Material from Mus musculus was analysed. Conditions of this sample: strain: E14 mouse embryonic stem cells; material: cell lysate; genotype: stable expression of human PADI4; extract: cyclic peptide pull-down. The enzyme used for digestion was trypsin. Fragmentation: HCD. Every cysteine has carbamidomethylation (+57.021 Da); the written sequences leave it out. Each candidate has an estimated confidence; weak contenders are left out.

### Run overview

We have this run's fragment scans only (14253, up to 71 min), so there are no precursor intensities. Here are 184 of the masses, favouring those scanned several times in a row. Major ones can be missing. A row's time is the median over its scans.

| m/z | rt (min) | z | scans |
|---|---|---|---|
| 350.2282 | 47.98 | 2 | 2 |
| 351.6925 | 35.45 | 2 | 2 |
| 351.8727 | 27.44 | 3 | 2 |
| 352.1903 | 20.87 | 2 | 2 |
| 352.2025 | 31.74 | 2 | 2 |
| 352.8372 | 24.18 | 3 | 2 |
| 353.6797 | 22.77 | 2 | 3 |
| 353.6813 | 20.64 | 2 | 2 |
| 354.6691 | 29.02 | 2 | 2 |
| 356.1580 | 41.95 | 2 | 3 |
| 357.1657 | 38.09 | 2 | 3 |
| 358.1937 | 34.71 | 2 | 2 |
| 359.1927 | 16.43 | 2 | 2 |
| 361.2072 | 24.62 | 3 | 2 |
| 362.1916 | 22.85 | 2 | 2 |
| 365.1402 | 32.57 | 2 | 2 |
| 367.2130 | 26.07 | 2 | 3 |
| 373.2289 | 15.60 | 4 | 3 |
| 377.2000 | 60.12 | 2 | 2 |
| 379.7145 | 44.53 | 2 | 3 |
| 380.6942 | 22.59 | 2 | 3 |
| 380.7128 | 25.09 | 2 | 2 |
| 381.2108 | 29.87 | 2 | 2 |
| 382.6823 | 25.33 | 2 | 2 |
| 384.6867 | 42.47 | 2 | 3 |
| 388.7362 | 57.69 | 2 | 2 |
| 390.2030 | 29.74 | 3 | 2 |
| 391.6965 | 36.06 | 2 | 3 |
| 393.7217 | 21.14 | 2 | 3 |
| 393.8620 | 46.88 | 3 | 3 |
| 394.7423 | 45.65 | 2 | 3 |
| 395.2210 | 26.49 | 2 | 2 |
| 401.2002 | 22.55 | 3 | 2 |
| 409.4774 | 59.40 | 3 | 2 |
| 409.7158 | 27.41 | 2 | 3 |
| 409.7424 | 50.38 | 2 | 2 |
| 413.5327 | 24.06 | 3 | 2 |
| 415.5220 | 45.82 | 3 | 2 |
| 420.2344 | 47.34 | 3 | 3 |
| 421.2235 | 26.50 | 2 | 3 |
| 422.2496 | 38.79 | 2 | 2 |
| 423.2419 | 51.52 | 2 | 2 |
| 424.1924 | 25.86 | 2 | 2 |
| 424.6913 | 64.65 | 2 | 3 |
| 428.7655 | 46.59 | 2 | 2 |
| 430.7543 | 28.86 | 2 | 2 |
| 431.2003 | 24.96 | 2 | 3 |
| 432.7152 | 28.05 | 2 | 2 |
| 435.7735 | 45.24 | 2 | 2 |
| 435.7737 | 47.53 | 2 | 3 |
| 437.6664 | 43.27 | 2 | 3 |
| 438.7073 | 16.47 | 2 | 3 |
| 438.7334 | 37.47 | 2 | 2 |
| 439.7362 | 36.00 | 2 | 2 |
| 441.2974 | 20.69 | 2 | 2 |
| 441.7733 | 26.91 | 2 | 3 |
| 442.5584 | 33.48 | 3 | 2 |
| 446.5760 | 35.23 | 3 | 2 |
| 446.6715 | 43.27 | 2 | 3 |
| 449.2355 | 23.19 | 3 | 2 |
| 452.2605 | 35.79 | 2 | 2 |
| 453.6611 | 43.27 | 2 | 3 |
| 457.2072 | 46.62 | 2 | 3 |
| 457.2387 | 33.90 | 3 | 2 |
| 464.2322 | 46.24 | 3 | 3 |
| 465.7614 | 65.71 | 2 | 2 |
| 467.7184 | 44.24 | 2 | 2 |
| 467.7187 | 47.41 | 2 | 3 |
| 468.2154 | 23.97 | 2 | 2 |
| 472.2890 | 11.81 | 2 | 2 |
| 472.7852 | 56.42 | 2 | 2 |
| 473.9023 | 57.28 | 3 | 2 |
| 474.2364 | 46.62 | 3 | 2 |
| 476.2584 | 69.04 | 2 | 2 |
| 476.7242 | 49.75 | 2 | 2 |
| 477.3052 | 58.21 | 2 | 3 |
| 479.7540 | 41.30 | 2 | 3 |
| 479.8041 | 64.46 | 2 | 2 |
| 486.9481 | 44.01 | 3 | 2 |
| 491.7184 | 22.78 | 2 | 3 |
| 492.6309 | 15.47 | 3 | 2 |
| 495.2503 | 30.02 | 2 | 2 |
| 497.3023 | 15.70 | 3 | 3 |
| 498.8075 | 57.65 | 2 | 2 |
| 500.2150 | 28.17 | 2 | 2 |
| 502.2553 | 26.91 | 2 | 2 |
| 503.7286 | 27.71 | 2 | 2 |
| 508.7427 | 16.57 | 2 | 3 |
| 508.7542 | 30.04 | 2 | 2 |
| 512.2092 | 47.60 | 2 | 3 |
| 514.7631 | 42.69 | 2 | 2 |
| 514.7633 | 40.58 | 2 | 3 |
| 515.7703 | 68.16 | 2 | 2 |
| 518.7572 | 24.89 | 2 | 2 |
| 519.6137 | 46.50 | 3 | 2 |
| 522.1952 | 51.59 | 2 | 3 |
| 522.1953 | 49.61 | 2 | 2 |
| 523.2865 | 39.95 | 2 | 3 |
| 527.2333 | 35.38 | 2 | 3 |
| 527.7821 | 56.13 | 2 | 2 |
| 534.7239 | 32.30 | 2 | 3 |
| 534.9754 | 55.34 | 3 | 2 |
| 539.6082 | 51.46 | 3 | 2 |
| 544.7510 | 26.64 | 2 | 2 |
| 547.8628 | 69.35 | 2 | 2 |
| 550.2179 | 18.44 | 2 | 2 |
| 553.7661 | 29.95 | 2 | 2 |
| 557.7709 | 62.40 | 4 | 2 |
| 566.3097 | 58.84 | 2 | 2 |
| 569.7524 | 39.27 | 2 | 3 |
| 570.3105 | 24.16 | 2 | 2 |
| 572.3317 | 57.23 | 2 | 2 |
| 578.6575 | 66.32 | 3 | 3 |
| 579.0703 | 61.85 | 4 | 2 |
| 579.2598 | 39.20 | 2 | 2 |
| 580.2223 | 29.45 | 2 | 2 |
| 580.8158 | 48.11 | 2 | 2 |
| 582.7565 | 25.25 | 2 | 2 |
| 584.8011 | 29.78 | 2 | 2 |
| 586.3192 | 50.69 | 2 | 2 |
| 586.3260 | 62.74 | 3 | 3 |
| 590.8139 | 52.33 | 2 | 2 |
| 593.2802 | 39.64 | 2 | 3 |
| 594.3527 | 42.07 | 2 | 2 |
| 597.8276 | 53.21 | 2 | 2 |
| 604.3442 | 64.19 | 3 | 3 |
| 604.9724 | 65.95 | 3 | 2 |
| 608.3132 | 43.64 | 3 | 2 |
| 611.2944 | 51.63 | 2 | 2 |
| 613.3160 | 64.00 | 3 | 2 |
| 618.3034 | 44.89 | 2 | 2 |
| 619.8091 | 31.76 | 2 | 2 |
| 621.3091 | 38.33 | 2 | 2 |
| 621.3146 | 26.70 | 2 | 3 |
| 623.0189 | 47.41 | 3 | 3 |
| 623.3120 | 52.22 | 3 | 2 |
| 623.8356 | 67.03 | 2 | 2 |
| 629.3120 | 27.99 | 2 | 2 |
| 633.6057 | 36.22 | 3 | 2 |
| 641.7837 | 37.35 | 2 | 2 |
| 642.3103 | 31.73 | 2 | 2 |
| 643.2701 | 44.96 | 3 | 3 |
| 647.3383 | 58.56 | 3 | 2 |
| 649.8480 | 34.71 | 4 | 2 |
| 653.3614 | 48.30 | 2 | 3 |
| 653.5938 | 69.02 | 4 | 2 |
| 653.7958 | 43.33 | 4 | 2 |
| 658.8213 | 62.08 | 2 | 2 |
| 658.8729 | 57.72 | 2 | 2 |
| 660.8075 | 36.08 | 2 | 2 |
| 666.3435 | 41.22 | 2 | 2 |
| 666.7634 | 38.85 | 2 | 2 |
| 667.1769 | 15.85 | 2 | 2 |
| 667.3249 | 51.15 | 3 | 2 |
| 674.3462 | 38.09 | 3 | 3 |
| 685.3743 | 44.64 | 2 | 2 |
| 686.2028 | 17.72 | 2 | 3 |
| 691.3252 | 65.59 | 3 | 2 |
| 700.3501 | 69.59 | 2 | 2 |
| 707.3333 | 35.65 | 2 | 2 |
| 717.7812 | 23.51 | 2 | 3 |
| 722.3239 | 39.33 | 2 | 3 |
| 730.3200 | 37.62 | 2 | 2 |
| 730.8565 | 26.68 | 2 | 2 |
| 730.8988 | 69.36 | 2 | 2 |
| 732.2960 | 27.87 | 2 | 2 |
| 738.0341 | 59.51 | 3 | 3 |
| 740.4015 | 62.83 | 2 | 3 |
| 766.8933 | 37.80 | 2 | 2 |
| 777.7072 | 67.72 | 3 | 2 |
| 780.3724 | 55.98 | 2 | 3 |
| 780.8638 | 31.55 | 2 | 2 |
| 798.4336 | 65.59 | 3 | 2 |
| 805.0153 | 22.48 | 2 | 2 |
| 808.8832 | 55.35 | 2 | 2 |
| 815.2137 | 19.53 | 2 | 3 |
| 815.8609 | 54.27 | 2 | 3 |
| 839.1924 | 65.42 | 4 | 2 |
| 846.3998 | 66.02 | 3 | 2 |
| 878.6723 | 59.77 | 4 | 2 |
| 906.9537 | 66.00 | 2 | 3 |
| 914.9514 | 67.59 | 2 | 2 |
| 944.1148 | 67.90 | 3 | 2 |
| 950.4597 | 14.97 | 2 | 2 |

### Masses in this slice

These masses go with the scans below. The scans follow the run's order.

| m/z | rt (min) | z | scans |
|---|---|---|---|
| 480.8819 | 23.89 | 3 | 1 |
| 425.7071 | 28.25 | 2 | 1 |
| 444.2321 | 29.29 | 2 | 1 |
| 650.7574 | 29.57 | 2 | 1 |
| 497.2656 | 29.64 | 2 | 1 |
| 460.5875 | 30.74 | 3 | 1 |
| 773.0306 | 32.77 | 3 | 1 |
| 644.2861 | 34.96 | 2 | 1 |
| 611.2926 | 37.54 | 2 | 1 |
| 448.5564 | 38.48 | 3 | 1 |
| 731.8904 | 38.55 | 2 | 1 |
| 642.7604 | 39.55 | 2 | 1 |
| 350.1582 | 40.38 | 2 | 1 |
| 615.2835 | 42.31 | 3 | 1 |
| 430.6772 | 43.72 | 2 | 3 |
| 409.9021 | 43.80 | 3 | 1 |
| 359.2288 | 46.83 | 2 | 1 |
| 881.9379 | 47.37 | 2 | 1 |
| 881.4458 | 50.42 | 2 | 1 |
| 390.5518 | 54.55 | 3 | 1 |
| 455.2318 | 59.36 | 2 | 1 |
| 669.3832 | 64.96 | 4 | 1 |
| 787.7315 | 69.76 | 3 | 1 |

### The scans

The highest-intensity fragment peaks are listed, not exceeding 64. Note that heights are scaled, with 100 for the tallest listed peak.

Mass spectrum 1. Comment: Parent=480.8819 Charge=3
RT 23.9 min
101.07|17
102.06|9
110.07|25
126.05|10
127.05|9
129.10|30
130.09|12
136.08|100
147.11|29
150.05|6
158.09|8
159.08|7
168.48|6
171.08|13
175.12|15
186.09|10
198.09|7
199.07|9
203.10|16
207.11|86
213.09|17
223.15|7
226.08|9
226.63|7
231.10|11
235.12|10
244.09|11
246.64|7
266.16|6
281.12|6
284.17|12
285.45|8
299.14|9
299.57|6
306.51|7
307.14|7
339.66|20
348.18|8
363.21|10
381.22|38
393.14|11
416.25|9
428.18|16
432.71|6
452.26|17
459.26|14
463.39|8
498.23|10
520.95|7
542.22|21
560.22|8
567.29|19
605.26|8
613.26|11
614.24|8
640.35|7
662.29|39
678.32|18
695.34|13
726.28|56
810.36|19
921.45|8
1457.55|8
Matches:
* QSTENADQDAPHK	99%
Explained peaks:
101.07  a1
102.06  E immonium
110.07  H immonium
129.10  y1-H2O
130.09  y1-NH3
147.11  y1
198.09  b2-H2O
199.07  b2-NH3
226.63  y4++
266.16  y2-H2O
284.17  y2
299.14  b3-H2O
339.66  y6-NH3++
348.18  y6++
363.21  y3-H2O
381.22  y3
428.18  b4-H2O
452.26  y4
498.23  y9++
542.22  b5-H2O
560.22  b5
567.29  y5
613.26  b6-H2O
614.24  b6-NH3
678.32  y6-NH3
695.34  y6
810.36  y7

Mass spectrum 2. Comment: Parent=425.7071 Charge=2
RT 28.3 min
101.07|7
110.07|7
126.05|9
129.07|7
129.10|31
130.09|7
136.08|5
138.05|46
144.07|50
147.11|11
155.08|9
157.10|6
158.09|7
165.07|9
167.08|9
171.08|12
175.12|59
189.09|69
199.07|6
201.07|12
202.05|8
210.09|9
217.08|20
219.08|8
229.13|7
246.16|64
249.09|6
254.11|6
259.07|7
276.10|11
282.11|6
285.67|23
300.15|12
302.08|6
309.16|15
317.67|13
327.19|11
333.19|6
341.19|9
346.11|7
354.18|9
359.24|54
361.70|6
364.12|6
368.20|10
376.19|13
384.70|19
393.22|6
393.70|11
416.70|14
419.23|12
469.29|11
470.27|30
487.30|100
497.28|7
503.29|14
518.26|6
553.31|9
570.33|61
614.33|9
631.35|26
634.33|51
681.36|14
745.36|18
Matches:
* DTM[Oxidation]QLAR	99%
Explained peaks:
101.07  Q immonium
158.09  y1-NH3
175.12  y1
189.09  a2
199.07  b2-H2O
217.08  b2
229.13  y2-NH3
246.16  y2
249.09  int. TM[Oxidation]
276.10  int. M[Oxidation]Q
285.67  y5-CH4SO++
309.16  y5-NH3++
317.67  y5++
346.11  b3-H2O
359.24  y3
364.12  b3
368.20  y6++
416.70  precursor-H2O++
469.29  y4-H2O
470.27  y4-NH3
487.30  y4
570.33  y5-CH4SO
634.33  y5

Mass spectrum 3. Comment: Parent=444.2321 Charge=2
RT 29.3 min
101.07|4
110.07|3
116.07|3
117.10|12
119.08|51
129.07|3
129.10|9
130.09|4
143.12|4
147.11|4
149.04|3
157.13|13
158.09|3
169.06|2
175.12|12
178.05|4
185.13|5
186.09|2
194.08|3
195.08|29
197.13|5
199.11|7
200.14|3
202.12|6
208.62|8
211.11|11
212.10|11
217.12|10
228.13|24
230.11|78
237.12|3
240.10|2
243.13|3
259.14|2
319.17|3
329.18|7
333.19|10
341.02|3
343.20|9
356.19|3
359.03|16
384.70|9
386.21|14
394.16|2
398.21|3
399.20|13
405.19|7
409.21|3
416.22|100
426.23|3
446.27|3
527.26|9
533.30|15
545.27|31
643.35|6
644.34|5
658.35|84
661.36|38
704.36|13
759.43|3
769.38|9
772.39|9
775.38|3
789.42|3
Matches:
* TQIEPGSR	99%
Explained peaks:
101.07  Q immonium
158.09  y1-NH3
175.12  y1
202.12  a2
208.62  y4++
212.10  b2-H2O
230.11  b2
243.13  int. IE
319.17  y3
343.20  b3
384.70  y7-H2O++
398.21  y4-H2O
399.20  y4-NH3
416.22  y4
527.26  y5-H2O
545.27  y5
658.35  y6
769.38  y7-NH3

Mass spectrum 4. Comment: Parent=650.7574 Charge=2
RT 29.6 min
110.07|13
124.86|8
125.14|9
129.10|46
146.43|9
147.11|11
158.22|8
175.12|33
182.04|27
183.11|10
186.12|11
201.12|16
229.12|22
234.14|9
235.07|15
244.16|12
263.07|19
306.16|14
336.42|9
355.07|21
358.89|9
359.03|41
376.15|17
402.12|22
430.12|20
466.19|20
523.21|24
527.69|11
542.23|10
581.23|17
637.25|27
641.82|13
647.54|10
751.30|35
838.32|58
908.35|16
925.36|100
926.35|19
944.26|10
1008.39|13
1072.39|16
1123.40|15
Matches:
* IDM[Oxidation]SSNNGCMR	99%
Explained peaks:
175.12  y1
201.12  a2
229.12  b2
235.07  int. M[Oxidation]S
263.07  int. DM[Oxidation]
306.16  y2
376.15  b3
466.19  y3
523.21  y4
527.69  y9-H2O++
637.25  y5
751.30  y6
838.32  y7
908.35  y8-NH3
925.36  y8
1008.39  y9-CH4SO
1072.39  y9

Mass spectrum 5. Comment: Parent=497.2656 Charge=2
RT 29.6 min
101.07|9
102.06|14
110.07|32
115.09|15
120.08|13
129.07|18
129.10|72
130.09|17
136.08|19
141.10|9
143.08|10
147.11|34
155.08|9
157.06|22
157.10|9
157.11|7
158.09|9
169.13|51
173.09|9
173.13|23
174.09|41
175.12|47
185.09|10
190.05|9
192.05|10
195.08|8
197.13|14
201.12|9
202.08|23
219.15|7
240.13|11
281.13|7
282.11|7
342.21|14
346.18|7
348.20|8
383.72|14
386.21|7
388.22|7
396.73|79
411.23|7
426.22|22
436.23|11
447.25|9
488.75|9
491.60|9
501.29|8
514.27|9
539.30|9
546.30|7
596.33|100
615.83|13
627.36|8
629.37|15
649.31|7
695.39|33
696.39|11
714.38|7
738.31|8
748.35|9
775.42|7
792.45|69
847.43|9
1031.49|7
Matches:
* NSPVGINHR	99%
Explained peaks:
110.07  H immonium
129.10  int. VG-CO
157.10  int. VG
157.11  y1-H2O
158.09  y1-NH3
169.13  int. PV-CO
174.09  a2
175.12  y1
185.09  int. SP
197.13  int. PV
202.08  b2
281.13  b3-H2O
282.11  b3-NH3
348.20  y6++
396.73  y7++
426.22  y3
488.75  precursor-NH3++
539.30  y4
596.33  y5
695.39  y6
775.42  y7-NH3
792.45  y7

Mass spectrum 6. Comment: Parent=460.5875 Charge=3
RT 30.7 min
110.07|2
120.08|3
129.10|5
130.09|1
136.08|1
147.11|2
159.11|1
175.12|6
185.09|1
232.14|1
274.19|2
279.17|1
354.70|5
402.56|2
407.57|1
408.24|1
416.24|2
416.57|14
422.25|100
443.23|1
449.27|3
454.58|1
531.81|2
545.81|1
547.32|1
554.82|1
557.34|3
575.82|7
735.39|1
Matches:
* DPGGRPSRPATLR	90%
Explained peaks:
175.12  y1
185.09  a2
279.17  y5++
422.25  y12+++
449.27  y8++
454.58  precursor-H2O+++
547.32  y10-NH3++
557.34  y5
575.82  y11-NH3++

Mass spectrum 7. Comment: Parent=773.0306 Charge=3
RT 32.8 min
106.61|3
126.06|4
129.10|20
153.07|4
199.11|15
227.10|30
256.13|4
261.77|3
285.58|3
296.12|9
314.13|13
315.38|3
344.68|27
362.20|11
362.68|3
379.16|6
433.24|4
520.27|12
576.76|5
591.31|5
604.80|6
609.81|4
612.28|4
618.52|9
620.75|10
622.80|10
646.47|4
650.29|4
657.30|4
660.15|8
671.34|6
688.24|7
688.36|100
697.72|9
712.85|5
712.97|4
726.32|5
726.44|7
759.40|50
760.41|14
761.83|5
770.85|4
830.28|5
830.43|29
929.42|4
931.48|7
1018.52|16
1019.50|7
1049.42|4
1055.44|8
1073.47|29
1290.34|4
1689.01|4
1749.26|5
Matches:
* AKGPEEESTGSPESTAAPASASQK	90%
Explained peaks:
129.10  y1-H2O
199.11  int. PE-CO
227.10  int. PE
256.13  int. PAS
296.12  int. SPE-H2O
314.13  int. SPE
344.68  y7++
362.20  y3
433.24  y4
520.27  y5
576.76  b12-H2O++
591.31  y6
622.80  y13++
650.29  b13++
688.36  y7
759.40  y8
770.85  b16-H2O++
830.43  y9
929.42  b9
931.48  y10
1018.52  y11
1073.47  b11

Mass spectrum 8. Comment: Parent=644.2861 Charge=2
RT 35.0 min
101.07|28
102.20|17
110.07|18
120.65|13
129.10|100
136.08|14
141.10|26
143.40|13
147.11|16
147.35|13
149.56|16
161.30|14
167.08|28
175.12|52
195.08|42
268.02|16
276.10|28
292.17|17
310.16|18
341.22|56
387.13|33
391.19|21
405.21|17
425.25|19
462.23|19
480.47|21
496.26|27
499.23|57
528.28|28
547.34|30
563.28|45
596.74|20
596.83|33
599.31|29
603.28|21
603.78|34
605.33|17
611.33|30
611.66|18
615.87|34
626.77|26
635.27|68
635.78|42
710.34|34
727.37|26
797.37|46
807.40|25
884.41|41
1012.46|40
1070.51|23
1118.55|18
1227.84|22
Matches:
* QM[Oxidation]QSSFTASER	99%
Explained peaks:
101.07  a1
175.12  y1
276.10  b2
387.13  b3-NH3
391.19  y3
462.23  y4
563.28  y5
710.34  y6
797.37  y7
884.41  y8
1012.46  y9

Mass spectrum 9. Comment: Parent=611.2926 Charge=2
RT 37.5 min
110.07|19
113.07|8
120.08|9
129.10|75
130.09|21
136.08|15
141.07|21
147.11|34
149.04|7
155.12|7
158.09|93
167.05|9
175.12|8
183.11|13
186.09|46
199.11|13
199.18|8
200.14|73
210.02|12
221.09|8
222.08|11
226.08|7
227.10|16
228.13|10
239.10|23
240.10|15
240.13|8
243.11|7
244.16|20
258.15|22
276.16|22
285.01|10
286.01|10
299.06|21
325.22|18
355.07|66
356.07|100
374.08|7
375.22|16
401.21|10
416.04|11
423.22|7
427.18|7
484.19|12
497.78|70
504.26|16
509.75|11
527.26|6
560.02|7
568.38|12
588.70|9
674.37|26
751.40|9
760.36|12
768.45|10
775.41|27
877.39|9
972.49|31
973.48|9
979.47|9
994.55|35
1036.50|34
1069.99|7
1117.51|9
Matches:
* NAGGM[Oxidation]TGIEVEK	99%
Explained peaks:
129.10  y1-H2O
130.09  y1-NH3
147.11  y1
158.09  a2
186.09  b2
226.08  b3-NH3
243.11  b3
258.15  y2-H2O
276.16  y2
375.22  y3
504.26  y4
509.75  y10-H2O++
674.37  y6
775.41  y7
972.49  y10-CH4SO
979.47  y9
1036.50  y10

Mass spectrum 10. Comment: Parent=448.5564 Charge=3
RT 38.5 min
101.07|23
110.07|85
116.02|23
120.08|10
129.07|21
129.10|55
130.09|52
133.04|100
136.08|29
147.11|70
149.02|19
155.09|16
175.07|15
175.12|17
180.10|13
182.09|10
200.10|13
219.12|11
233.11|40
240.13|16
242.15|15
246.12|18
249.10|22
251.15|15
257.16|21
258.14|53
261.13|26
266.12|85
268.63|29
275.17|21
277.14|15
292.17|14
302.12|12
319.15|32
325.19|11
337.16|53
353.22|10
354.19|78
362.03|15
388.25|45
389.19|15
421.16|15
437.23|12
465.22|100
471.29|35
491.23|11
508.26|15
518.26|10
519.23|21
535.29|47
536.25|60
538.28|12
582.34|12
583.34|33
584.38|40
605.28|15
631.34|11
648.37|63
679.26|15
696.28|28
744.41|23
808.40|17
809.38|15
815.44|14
Matches:
* HQAQACLM[Oxidation]LQK	99%
Explained peaks:
101.07  Q immonium
110.07  H immonium
129.10  y1-H2O
130.09  y1-NH3
133.04  C(cam) immonium
147.11  y1
200.10  int. QA
233.11  b4++
242.15  int. LQ
249.10  b2-NH3
257.16  y2-H2O
258.14  y2-NH3
261.13  int. LM[Oxidation]
266.12  b2
268.63  b5++
275.17  y2
319.15  b3-H2O
337.16  b3
388.25  y3
389.19  int. M[Oxidation]LQ
421.16  int. CLM[Oxidation]
437.23  a4
465.22  b4
471.29  y4-CH4SO
508.26  a5
519.23  b5-NH3
535.29  y4
536.25  b5
584.38  y5-CH4SO
631.34  y5-NH3
648.37  y5
679.26  b6-NH3
696.28  b6
744.41  y6-CH4SO
808.40  y6
815.44  y7-CH4SO

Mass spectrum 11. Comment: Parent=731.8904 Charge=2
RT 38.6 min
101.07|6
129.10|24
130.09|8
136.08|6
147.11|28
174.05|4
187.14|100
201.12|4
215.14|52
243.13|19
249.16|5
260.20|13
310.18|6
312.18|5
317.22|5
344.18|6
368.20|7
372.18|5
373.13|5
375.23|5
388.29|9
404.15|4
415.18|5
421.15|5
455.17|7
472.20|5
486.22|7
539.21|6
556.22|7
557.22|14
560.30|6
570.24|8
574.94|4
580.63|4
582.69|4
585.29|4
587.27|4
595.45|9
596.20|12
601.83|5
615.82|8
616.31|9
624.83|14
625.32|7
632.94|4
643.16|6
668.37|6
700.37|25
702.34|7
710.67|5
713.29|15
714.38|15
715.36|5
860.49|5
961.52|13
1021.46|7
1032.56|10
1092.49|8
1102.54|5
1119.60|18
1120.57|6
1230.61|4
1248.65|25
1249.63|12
Matches:
* TIESATQQTDKLK	99%
Explained peaks:
101.07  Q immonium
129.10  y1-H2O
130.09  y1-NH3
147.11  y1
187.14  a2
215.14  b2
243.13  int. IE
260.20  y2
344.18  b3
388.29  y3
560.30  y10++
585.29  b6-H2O
615.82  y11-H2O++
616.31  y11-NH3++
624.83  y11++
860.49  y7
961.52  y8
1032.56  y9
1119.60  y10
1248.65  y11

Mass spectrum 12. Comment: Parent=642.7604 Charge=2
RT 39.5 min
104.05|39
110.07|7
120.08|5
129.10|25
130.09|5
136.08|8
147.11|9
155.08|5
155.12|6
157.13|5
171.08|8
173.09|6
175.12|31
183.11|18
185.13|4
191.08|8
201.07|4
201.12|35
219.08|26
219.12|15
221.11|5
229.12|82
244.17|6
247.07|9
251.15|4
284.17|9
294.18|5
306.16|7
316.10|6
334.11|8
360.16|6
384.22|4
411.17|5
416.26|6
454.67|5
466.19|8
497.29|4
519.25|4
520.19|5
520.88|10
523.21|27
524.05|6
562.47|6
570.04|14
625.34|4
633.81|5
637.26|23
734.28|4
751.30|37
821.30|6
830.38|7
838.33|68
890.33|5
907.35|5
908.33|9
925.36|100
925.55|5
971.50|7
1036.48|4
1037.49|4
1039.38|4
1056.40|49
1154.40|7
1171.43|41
Against scan 4, this peptide measures about 15.99 Da lighter. The peaks in common include that scan's y1, y2, y3, y4, y5, y6, y7 and y8. Shifted by that mass: scan 4's b3 to 360.16, y9 to 1056.40.
Matches:
* IDMSSNNGCMR	99%
Explained peaks:
104.05  M immonium
175.12  y1
191.08  int. MS-CO
201.07  int. MS-H2O
201.12  a2
219.08  int. MS
229.12  b2
247.07  int. DM
306.16  y2
316.10  int. DMS-H2O
334.11  int. DMS
360.16  b3
454.67  y8-NH3++
466.19  y3
520.19  y9-NH3++
523.21  y4
637.26  y5
734.28  y6-NH3
751.30  y6
821.30  y7-NH3
838.33  y7
907.35  y8-H2O
908.33  y8-NH3
925.36  y8
1039.38  y9-NH3
1056.40  y9
1154.40  y10-NH3
1171.43  y10

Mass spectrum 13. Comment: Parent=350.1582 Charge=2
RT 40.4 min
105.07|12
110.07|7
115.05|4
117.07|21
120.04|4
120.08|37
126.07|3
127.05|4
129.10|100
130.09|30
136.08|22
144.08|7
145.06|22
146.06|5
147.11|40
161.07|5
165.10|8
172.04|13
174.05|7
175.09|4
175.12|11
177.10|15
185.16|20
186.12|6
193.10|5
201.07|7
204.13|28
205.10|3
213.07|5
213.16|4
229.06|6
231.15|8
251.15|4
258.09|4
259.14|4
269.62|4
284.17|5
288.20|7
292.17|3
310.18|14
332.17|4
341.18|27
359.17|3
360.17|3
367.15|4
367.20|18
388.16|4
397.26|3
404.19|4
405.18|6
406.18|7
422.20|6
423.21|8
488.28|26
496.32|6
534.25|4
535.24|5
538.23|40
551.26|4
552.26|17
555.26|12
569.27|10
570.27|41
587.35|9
Matches: none found

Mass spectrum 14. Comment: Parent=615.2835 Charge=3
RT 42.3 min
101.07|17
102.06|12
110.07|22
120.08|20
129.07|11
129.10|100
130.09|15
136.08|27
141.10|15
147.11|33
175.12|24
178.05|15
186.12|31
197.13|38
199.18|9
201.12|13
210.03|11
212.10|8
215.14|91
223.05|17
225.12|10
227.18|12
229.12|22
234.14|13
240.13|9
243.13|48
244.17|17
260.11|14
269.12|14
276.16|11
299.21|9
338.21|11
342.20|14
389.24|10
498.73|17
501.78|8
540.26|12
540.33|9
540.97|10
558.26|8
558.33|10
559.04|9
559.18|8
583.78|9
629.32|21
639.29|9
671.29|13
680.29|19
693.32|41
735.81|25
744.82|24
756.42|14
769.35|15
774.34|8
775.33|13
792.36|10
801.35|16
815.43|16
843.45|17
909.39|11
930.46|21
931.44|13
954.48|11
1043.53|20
Matches:
* EILEEGVEHDPGM[Oxidation]SASK	90%
Explained peaks:
102.06  a1
110.07  H immonium
129.10  y1-H2O
130.09  y1-NH3
147.11  y1
215.14  a2
225.12  b2-H2O
234.14  y2
243.13  b2
338.21  b3-H2O
629.32  y7-CH4SO
671.29  y13-H2O++
680.29  y13++
693.32  y7
735.81  y14-H2O++
744.82  y14++
769.35  y15-CH4SO++
792.36  y15-H2O++
801.35  y15++

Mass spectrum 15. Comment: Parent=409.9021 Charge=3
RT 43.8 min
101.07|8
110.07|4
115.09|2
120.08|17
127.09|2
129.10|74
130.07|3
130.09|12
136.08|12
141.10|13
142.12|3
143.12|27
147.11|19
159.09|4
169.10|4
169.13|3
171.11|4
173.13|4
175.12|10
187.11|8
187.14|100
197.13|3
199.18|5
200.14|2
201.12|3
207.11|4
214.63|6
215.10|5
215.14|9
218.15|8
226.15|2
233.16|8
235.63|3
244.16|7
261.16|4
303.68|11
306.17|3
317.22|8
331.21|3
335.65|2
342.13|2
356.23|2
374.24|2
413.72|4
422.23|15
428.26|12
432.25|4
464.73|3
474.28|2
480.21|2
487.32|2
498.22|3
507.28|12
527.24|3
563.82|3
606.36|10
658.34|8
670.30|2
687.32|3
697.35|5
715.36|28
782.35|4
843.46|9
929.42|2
Matches:
* TLGIKGPEDVAK	99%
Explained peaks:
129.10  y1-H2O
130.09  y1-NH3
143.12  int. LG-CO
147.11  y1
171.11  int. LG
187.11  int. DV-CO
187.14  a2
197.13  b2-H2O
200.14  y2-H2O
201.12  y2-NH3
215.10  int. DV
215.14  b2
218.15  y2
244.16  a3
317.22  y3
342.13  int. PED
356.23  int. GIKG
413.72  y8-NH3++
422.23  y8++
432.25  y4
507.28  y10++
563.82  y11++
658.34  y6
697.35  y7-H2O
715.36  y7
843.46  y8

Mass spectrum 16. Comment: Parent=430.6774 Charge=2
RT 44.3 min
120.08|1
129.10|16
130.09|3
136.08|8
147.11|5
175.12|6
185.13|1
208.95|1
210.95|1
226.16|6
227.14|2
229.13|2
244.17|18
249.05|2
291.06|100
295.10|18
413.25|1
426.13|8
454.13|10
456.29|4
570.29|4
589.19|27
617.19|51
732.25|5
Matches: not identified

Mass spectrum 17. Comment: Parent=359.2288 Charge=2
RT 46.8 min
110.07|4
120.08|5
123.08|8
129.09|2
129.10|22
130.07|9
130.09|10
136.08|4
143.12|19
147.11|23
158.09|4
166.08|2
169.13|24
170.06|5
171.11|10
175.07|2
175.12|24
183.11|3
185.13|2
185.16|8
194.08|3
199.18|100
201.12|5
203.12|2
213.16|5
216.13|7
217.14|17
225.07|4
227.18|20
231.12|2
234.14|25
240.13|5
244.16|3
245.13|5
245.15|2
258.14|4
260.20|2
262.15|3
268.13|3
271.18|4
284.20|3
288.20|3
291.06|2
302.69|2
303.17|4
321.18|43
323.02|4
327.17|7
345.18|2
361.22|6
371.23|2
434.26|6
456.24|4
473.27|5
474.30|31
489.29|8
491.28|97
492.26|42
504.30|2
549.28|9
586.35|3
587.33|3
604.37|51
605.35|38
Matches:
* ILGISSK	50%
* ILGLSSK	50%
The sequence fits with Ile and with Leu.
Explained peaks under the best match:
129.10  y1-H2O
130.09  y1-NH3
143.12  int. LG-CO
147.11  y1
171.11  int. LG
175.07  int. SS
183.11  int. IS-H2O
199.18  a2
201.12  int. IS
216.13  y2-H2O
227.18  b2
234.14  y2
240.13  int. GIS-H2O
258.14  int. GIS
284.20  b3
302.69  y6++
303.17  y3-H2O
321.18  y3
345.18  int. GISS
371.23  int. LGIS
434.26  y4
473.27  y5-H2O
491.28  y5
586.35  y6-H2O
587.33  y6-NH3
604.37  y6

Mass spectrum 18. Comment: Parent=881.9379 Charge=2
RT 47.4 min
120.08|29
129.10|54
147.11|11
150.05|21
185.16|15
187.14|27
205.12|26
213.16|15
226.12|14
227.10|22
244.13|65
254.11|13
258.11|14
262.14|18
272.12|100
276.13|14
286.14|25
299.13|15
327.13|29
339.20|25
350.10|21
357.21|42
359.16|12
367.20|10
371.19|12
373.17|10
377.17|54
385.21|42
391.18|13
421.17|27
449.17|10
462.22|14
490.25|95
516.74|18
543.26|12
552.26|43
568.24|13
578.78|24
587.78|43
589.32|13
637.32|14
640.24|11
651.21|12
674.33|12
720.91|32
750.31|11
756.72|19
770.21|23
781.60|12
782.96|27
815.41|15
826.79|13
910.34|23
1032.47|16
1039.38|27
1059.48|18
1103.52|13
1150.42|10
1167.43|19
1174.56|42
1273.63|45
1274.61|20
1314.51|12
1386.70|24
Matches:
* TLKEDSTQEAAVLN[Deamidated]GVS	99%
Explained peaks:
187.14  a2
205.12  y2
244.13  y3-H2O
254.11  int. EAA-H2O
262.14  y3
272.12  int. EAA
286.14  int. LN[Deamidated]G
359.16  y4-H2O
371.19  int. EAAV
377.17  y4
385.21  int. VLN[Deamidated]G
490.25  y5
516.74  b9++
543.26  b10-H2O++
552.26  b10++
578.78  b11-H2O++
587.78  b11++
589.32  y6
637.32  b12++
674.33  b6
1032.47  b9
1103.52  b10
1174.56  b11
1273.63  b12
1386.70  b13

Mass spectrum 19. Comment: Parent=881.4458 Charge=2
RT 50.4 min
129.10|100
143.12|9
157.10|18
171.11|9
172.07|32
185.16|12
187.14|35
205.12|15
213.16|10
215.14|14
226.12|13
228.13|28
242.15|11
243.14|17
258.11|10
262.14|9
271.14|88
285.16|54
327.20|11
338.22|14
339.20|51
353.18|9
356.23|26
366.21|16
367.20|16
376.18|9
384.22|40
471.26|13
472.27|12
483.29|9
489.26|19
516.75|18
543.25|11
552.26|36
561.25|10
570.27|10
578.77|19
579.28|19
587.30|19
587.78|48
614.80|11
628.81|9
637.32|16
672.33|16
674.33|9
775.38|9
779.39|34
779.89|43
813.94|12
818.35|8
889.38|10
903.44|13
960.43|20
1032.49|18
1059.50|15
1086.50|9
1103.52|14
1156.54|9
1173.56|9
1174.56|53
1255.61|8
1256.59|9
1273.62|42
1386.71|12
Compared with scan 18, the neutral mass is about 0.98 Da lighter. The peaks in common include that scan's b10++, b11, b11++, b12, b12++, b13, y2 and y3. Shifted by that mass: that scan's y4 to 376.18, y5 to 489.26.
Matches:
* TLKEDSTQEAAVLNGVS	99%
Explained peaks:
129.10  int. GV-CO
143.12  int. AV-CO
157.10  int. GV
171.11  int. AV
172.07  int. NG
185.16  int. VL-CO
187.14  a2
205.12  y2
213.16  int. VL
215.14  b2
228.13  int. LN
242.15  int. AAV
258.11  int. QE
262.14  y3
271.14  int. NGV
285.16  int. LNG
327.20  int. VLN
376.18  y4
384.22  int. VLNG
471.26  y5-H2O
472.27  b4
489.26  y5
516.75  b9++
543.25  b10-H2O++
552.26  b10++
578.77  b11-H2O++
579.28  b11-H2O++ iso1
587.30  b5
587.78  b11++
628.81  b12-NH3++
637.32  b12++
674.33  b6
775.38  b7
779.39  b15++
779.89  b15++ iso1
903.44  b8
1032.49  b9
1086.50  b10-NH3
1103.52  b10
1156.54  b11-H2O
1174.56  b11
1255.61  b12-H2O
1256.59  b12-NH3
1273.62  b12
1386.71  b13

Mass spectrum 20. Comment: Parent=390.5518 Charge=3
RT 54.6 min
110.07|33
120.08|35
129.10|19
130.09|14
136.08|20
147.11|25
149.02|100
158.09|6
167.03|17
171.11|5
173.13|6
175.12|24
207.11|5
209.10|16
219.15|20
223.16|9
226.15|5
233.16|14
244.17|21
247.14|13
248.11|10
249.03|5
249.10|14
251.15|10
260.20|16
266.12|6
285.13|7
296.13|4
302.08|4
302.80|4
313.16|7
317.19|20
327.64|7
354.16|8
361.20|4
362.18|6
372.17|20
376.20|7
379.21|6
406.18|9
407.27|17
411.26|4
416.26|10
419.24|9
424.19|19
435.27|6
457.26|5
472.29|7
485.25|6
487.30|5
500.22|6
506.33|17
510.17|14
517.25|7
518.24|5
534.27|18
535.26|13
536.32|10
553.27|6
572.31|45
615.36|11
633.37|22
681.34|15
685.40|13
Matches:
* HASQLPTLFR	99%
Explained peaks:
110.07  H immonium
120.08  F immonium
158.09  y1-NH3
175.12  y1
209.10  b2
296.13  b3
317.19  y5++
406.18  b4-H2O
424.19  b4
435.27  y3
536.32  y4
615.36  y5-H2O
633.37  y5

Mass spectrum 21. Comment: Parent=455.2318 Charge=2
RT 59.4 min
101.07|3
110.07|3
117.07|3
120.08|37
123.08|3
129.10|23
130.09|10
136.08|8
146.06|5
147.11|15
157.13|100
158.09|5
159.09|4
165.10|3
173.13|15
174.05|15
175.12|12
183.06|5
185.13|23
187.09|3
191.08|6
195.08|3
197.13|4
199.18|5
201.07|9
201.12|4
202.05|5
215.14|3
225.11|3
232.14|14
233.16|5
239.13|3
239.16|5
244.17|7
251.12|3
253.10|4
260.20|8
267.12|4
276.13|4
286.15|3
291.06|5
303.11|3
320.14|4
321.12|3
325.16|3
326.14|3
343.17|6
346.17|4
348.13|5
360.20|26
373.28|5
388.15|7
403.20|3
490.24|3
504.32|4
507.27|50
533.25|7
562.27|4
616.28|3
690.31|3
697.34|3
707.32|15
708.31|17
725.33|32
Matches:
* ALW[Dioxidation]FQGR	90%
Explained peaks:
101.07  Q immonium
120.08  F immonium
157.13  a2
158.09  y1-NH3
159.09  W immonium
175.12  y1
185.13  b2
232.14  y2
276.13  int. FQ
343.17  y3-NH3
360.20  y3
403.20  b3
490.24  y4-NH3
507.27  y4
708.31  y5-NH3
725.33  y5

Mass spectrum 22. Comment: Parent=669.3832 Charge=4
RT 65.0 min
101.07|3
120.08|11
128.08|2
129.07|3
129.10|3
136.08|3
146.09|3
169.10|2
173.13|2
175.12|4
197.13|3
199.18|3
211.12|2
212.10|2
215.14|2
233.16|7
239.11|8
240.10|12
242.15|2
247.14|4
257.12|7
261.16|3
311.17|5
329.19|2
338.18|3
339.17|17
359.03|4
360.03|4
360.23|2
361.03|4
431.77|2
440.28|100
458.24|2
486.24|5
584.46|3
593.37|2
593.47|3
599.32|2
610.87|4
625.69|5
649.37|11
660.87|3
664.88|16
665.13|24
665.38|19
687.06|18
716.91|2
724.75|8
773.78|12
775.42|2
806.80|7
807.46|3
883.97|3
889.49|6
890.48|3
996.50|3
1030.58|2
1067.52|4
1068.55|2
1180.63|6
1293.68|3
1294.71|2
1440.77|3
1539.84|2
Matches:
* QQVFILAATNRPDIIDPAILRPGR	90%
Explained peaks:
101.07  a1
120.08  F immonium
169.10  int. PA
175.12  y1
233.16  int. FI-CO
239.11  b2-H2O
240.10  b2-NH3
247.14  int. VF
257.12  b2
261.16  int. FI
329.19  y3
338.18  b3-H2O
339.17  b3-NH3
360.23  int. VFI
431.77  y8-NH3++
440.28  y8++
486.24  b4-NH3
599.32  b5-NH3
610.87  y11++
625.69  y17+++
649.37  y18+++
664.88  precursor-H2O++++
665.13  precursor-NH3++++
665.38  precursor-NH3++++ iso1
687.06  y19+++
716.91  y13++
724.75  y20+++
773.78  y21+++
775.42  b14-H2O++
806.80  y22+++
889.49  b16-H2O++

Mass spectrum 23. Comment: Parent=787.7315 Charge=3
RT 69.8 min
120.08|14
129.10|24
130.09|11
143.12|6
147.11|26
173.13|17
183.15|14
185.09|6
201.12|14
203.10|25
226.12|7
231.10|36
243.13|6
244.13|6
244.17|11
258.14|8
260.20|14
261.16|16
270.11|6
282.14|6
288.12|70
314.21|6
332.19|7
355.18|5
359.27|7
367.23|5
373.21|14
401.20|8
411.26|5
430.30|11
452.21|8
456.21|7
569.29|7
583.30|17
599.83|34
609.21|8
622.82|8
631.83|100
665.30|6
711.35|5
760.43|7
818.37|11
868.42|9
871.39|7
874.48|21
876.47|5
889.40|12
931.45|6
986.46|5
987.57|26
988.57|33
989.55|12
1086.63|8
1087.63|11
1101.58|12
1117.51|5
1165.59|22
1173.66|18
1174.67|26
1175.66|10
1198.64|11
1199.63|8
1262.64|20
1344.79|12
Matches:
* SLIEQCSAPLPPSIFM[Oxidation]ELANK	99%
Explained peaks:
120.08  F immonium
129.10  y1-H2O
130.09  y1-NH3
147.11  y1
173.13  a2
201.12  b2
244.13  y2-NH3
261.16  y2
282.14  int. PPS
314.21  b3
332.19  y3
583.30  y10++
599.83  y11-CH4SO++
622.82  y11-H2O++
631.83  y11++
818.37  b7
868.42  y7
871.39  b8-H2O
889.40  b8
986.46  b9
1165.59  y10
1198.64  y11-CH4SO
1262.64  y11

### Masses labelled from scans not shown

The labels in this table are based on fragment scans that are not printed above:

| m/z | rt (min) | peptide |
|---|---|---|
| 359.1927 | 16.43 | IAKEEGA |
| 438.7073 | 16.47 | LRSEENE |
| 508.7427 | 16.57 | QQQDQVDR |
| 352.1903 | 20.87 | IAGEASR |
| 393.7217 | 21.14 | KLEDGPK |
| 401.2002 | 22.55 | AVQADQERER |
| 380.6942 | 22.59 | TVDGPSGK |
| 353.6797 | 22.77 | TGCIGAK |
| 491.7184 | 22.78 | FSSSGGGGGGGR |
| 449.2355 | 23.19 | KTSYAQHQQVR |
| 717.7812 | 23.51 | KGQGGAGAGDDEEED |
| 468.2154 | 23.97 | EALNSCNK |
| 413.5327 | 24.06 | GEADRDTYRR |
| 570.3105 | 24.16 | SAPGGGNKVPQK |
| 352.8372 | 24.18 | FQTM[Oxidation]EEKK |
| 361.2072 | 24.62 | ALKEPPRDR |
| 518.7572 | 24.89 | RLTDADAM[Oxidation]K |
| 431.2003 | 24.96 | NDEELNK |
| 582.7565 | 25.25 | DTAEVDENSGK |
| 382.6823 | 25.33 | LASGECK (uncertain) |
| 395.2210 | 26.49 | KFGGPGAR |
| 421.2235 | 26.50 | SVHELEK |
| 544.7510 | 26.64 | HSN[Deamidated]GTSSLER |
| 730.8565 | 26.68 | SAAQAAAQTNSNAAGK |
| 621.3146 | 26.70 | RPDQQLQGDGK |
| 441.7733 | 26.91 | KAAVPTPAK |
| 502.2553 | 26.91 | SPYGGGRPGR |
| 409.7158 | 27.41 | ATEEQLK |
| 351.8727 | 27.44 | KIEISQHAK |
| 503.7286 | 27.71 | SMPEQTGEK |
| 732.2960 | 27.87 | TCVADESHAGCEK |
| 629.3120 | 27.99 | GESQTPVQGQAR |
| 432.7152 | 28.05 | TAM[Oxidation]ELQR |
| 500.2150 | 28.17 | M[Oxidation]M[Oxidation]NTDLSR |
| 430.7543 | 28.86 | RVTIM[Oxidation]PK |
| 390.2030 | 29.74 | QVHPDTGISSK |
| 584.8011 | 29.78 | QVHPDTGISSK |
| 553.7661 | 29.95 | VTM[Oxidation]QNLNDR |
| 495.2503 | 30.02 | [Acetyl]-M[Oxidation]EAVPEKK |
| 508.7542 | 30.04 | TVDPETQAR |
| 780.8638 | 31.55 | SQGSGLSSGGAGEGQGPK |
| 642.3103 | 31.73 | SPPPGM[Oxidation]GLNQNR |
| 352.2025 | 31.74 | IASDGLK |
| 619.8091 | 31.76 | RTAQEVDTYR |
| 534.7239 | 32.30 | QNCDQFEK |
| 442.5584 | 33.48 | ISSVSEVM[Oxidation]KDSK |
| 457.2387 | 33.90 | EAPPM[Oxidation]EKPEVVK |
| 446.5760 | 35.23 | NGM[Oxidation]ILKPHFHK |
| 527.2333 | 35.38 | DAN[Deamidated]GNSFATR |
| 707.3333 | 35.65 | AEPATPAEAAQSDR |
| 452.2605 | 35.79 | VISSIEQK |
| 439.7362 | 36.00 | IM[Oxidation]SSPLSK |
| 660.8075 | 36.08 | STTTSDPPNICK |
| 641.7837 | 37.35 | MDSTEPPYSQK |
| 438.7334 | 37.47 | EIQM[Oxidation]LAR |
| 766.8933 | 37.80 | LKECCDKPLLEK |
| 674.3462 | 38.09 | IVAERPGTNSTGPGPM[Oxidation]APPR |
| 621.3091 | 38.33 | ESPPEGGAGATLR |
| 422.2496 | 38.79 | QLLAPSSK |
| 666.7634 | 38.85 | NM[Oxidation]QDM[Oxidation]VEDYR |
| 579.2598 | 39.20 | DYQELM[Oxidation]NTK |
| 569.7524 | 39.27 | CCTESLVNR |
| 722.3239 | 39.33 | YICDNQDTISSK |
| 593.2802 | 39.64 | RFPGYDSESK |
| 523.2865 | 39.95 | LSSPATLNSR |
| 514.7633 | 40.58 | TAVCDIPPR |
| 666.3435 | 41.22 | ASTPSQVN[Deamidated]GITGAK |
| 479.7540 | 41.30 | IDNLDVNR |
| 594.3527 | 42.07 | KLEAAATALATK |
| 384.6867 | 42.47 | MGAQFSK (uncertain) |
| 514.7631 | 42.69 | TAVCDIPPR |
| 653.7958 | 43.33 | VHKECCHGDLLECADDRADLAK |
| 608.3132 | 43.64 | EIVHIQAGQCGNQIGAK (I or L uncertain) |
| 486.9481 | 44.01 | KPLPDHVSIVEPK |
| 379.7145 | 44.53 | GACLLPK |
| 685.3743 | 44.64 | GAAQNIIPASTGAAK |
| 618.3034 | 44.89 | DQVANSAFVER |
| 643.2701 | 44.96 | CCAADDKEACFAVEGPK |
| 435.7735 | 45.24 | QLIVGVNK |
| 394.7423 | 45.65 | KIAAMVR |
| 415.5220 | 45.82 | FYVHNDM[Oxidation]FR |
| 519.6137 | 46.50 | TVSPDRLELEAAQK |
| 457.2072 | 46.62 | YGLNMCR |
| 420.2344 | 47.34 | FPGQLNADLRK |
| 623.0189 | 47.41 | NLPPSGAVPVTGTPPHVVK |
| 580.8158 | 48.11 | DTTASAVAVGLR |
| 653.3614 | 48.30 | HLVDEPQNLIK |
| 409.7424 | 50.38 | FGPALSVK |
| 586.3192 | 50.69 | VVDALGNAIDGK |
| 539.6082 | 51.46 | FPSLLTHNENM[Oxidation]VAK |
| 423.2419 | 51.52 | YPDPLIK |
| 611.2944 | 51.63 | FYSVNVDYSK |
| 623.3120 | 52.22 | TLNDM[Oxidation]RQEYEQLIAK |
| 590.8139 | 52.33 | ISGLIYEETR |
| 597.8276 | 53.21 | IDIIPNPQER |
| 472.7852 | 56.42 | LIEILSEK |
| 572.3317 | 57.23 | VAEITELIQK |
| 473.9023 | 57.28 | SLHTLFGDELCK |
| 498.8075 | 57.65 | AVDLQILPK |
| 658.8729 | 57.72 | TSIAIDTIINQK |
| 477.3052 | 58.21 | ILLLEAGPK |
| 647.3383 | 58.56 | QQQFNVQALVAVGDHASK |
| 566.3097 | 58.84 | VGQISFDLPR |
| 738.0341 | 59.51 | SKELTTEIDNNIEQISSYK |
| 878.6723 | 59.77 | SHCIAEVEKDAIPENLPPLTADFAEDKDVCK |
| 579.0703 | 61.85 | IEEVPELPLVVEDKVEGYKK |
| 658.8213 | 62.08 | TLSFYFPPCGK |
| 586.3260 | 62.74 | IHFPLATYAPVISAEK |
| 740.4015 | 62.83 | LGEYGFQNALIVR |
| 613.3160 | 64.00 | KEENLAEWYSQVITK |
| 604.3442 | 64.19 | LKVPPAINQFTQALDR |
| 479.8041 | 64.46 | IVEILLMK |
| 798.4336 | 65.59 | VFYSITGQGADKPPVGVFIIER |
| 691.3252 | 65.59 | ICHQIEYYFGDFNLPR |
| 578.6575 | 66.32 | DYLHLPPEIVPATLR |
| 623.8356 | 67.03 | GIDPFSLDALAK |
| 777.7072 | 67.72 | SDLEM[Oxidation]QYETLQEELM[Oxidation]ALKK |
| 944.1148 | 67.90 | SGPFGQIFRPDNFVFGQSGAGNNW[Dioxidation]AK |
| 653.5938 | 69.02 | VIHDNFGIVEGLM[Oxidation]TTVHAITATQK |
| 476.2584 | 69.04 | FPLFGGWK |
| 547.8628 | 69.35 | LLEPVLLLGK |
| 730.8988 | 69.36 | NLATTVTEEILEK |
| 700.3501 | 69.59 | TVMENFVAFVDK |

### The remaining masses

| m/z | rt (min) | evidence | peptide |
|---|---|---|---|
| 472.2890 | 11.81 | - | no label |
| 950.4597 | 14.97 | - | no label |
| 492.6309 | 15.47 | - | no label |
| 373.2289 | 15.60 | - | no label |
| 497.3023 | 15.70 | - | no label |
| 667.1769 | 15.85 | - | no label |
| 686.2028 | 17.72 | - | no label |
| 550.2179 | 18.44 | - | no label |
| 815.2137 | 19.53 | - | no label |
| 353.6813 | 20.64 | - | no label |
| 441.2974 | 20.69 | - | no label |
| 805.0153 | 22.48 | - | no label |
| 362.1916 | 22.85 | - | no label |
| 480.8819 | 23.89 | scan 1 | QSTENADQDAPHK |
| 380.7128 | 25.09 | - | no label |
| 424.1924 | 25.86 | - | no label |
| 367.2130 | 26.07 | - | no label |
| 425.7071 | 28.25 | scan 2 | DTM[Oxidation]QLAR |
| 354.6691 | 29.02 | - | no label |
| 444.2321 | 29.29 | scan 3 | TQIEPGSR |
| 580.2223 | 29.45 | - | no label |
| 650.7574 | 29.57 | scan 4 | IDM[Oxidation]SSNNGCMR |
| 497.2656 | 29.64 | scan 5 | NSPVGINHR |
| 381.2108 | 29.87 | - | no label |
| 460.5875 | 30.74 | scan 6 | DPGGRPSRPATLR |
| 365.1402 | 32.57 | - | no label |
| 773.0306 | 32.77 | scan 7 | AKGPEEESTGSPESTAAPASASQK |
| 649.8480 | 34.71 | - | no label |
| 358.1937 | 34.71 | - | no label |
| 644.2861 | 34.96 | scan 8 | QM[Oxidation]QSSFTASER |
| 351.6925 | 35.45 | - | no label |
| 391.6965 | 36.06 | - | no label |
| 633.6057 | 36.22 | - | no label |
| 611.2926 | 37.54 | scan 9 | NAGGM[Oxidation]TGIEVEK |
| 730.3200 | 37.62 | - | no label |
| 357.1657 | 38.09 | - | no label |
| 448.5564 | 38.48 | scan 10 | HQAQACLM[Oxidation]LQK |
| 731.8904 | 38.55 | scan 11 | TIESATQQTDKLK |
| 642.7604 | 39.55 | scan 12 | IDMSSNNGCMR |
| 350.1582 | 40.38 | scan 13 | no label |
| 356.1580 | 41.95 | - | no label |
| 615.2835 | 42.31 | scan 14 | EILEEGVEHDPGM[Oxidation]SASK |
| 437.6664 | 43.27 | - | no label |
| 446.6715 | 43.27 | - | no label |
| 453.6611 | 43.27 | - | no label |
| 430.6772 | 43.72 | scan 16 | no label |
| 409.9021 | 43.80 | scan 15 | TLGIKGPEDVAK |
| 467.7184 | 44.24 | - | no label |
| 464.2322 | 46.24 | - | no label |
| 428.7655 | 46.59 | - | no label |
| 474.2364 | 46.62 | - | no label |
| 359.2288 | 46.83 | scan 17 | ILGISSK (I or L uncertain) |
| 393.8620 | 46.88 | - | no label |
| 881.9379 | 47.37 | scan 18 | TLKEDSTQEAAVLN[Deamidated]GVS |
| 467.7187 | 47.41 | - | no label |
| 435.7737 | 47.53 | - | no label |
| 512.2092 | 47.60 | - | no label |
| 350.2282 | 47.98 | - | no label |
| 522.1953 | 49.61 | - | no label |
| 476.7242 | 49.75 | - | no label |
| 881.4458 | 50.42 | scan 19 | TLKEDSTQEAAVLNGVS |
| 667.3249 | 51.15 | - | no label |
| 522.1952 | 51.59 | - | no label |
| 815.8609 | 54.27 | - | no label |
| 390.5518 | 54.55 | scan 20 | HASQLPTLFR |
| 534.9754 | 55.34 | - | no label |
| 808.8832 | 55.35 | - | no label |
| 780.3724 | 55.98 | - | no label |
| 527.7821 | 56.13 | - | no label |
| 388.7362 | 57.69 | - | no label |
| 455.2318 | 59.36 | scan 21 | ALW[Dioxidation]FQGR |
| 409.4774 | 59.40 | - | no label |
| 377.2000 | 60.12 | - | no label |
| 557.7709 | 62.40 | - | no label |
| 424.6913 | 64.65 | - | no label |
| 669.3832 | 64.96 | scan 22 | QQVFILAATNRPDIIDPAILRPGR |
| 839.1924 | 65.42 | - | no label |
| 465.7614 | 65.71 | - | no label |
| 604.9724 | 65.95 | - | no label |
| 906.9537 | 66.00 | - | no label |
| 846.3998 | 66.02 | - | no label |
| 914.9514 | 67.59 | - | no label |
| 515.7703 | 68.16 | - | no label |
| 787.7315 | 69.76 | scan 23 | SLIEQCSAPLPPSIFM[Oxidation]ELANK |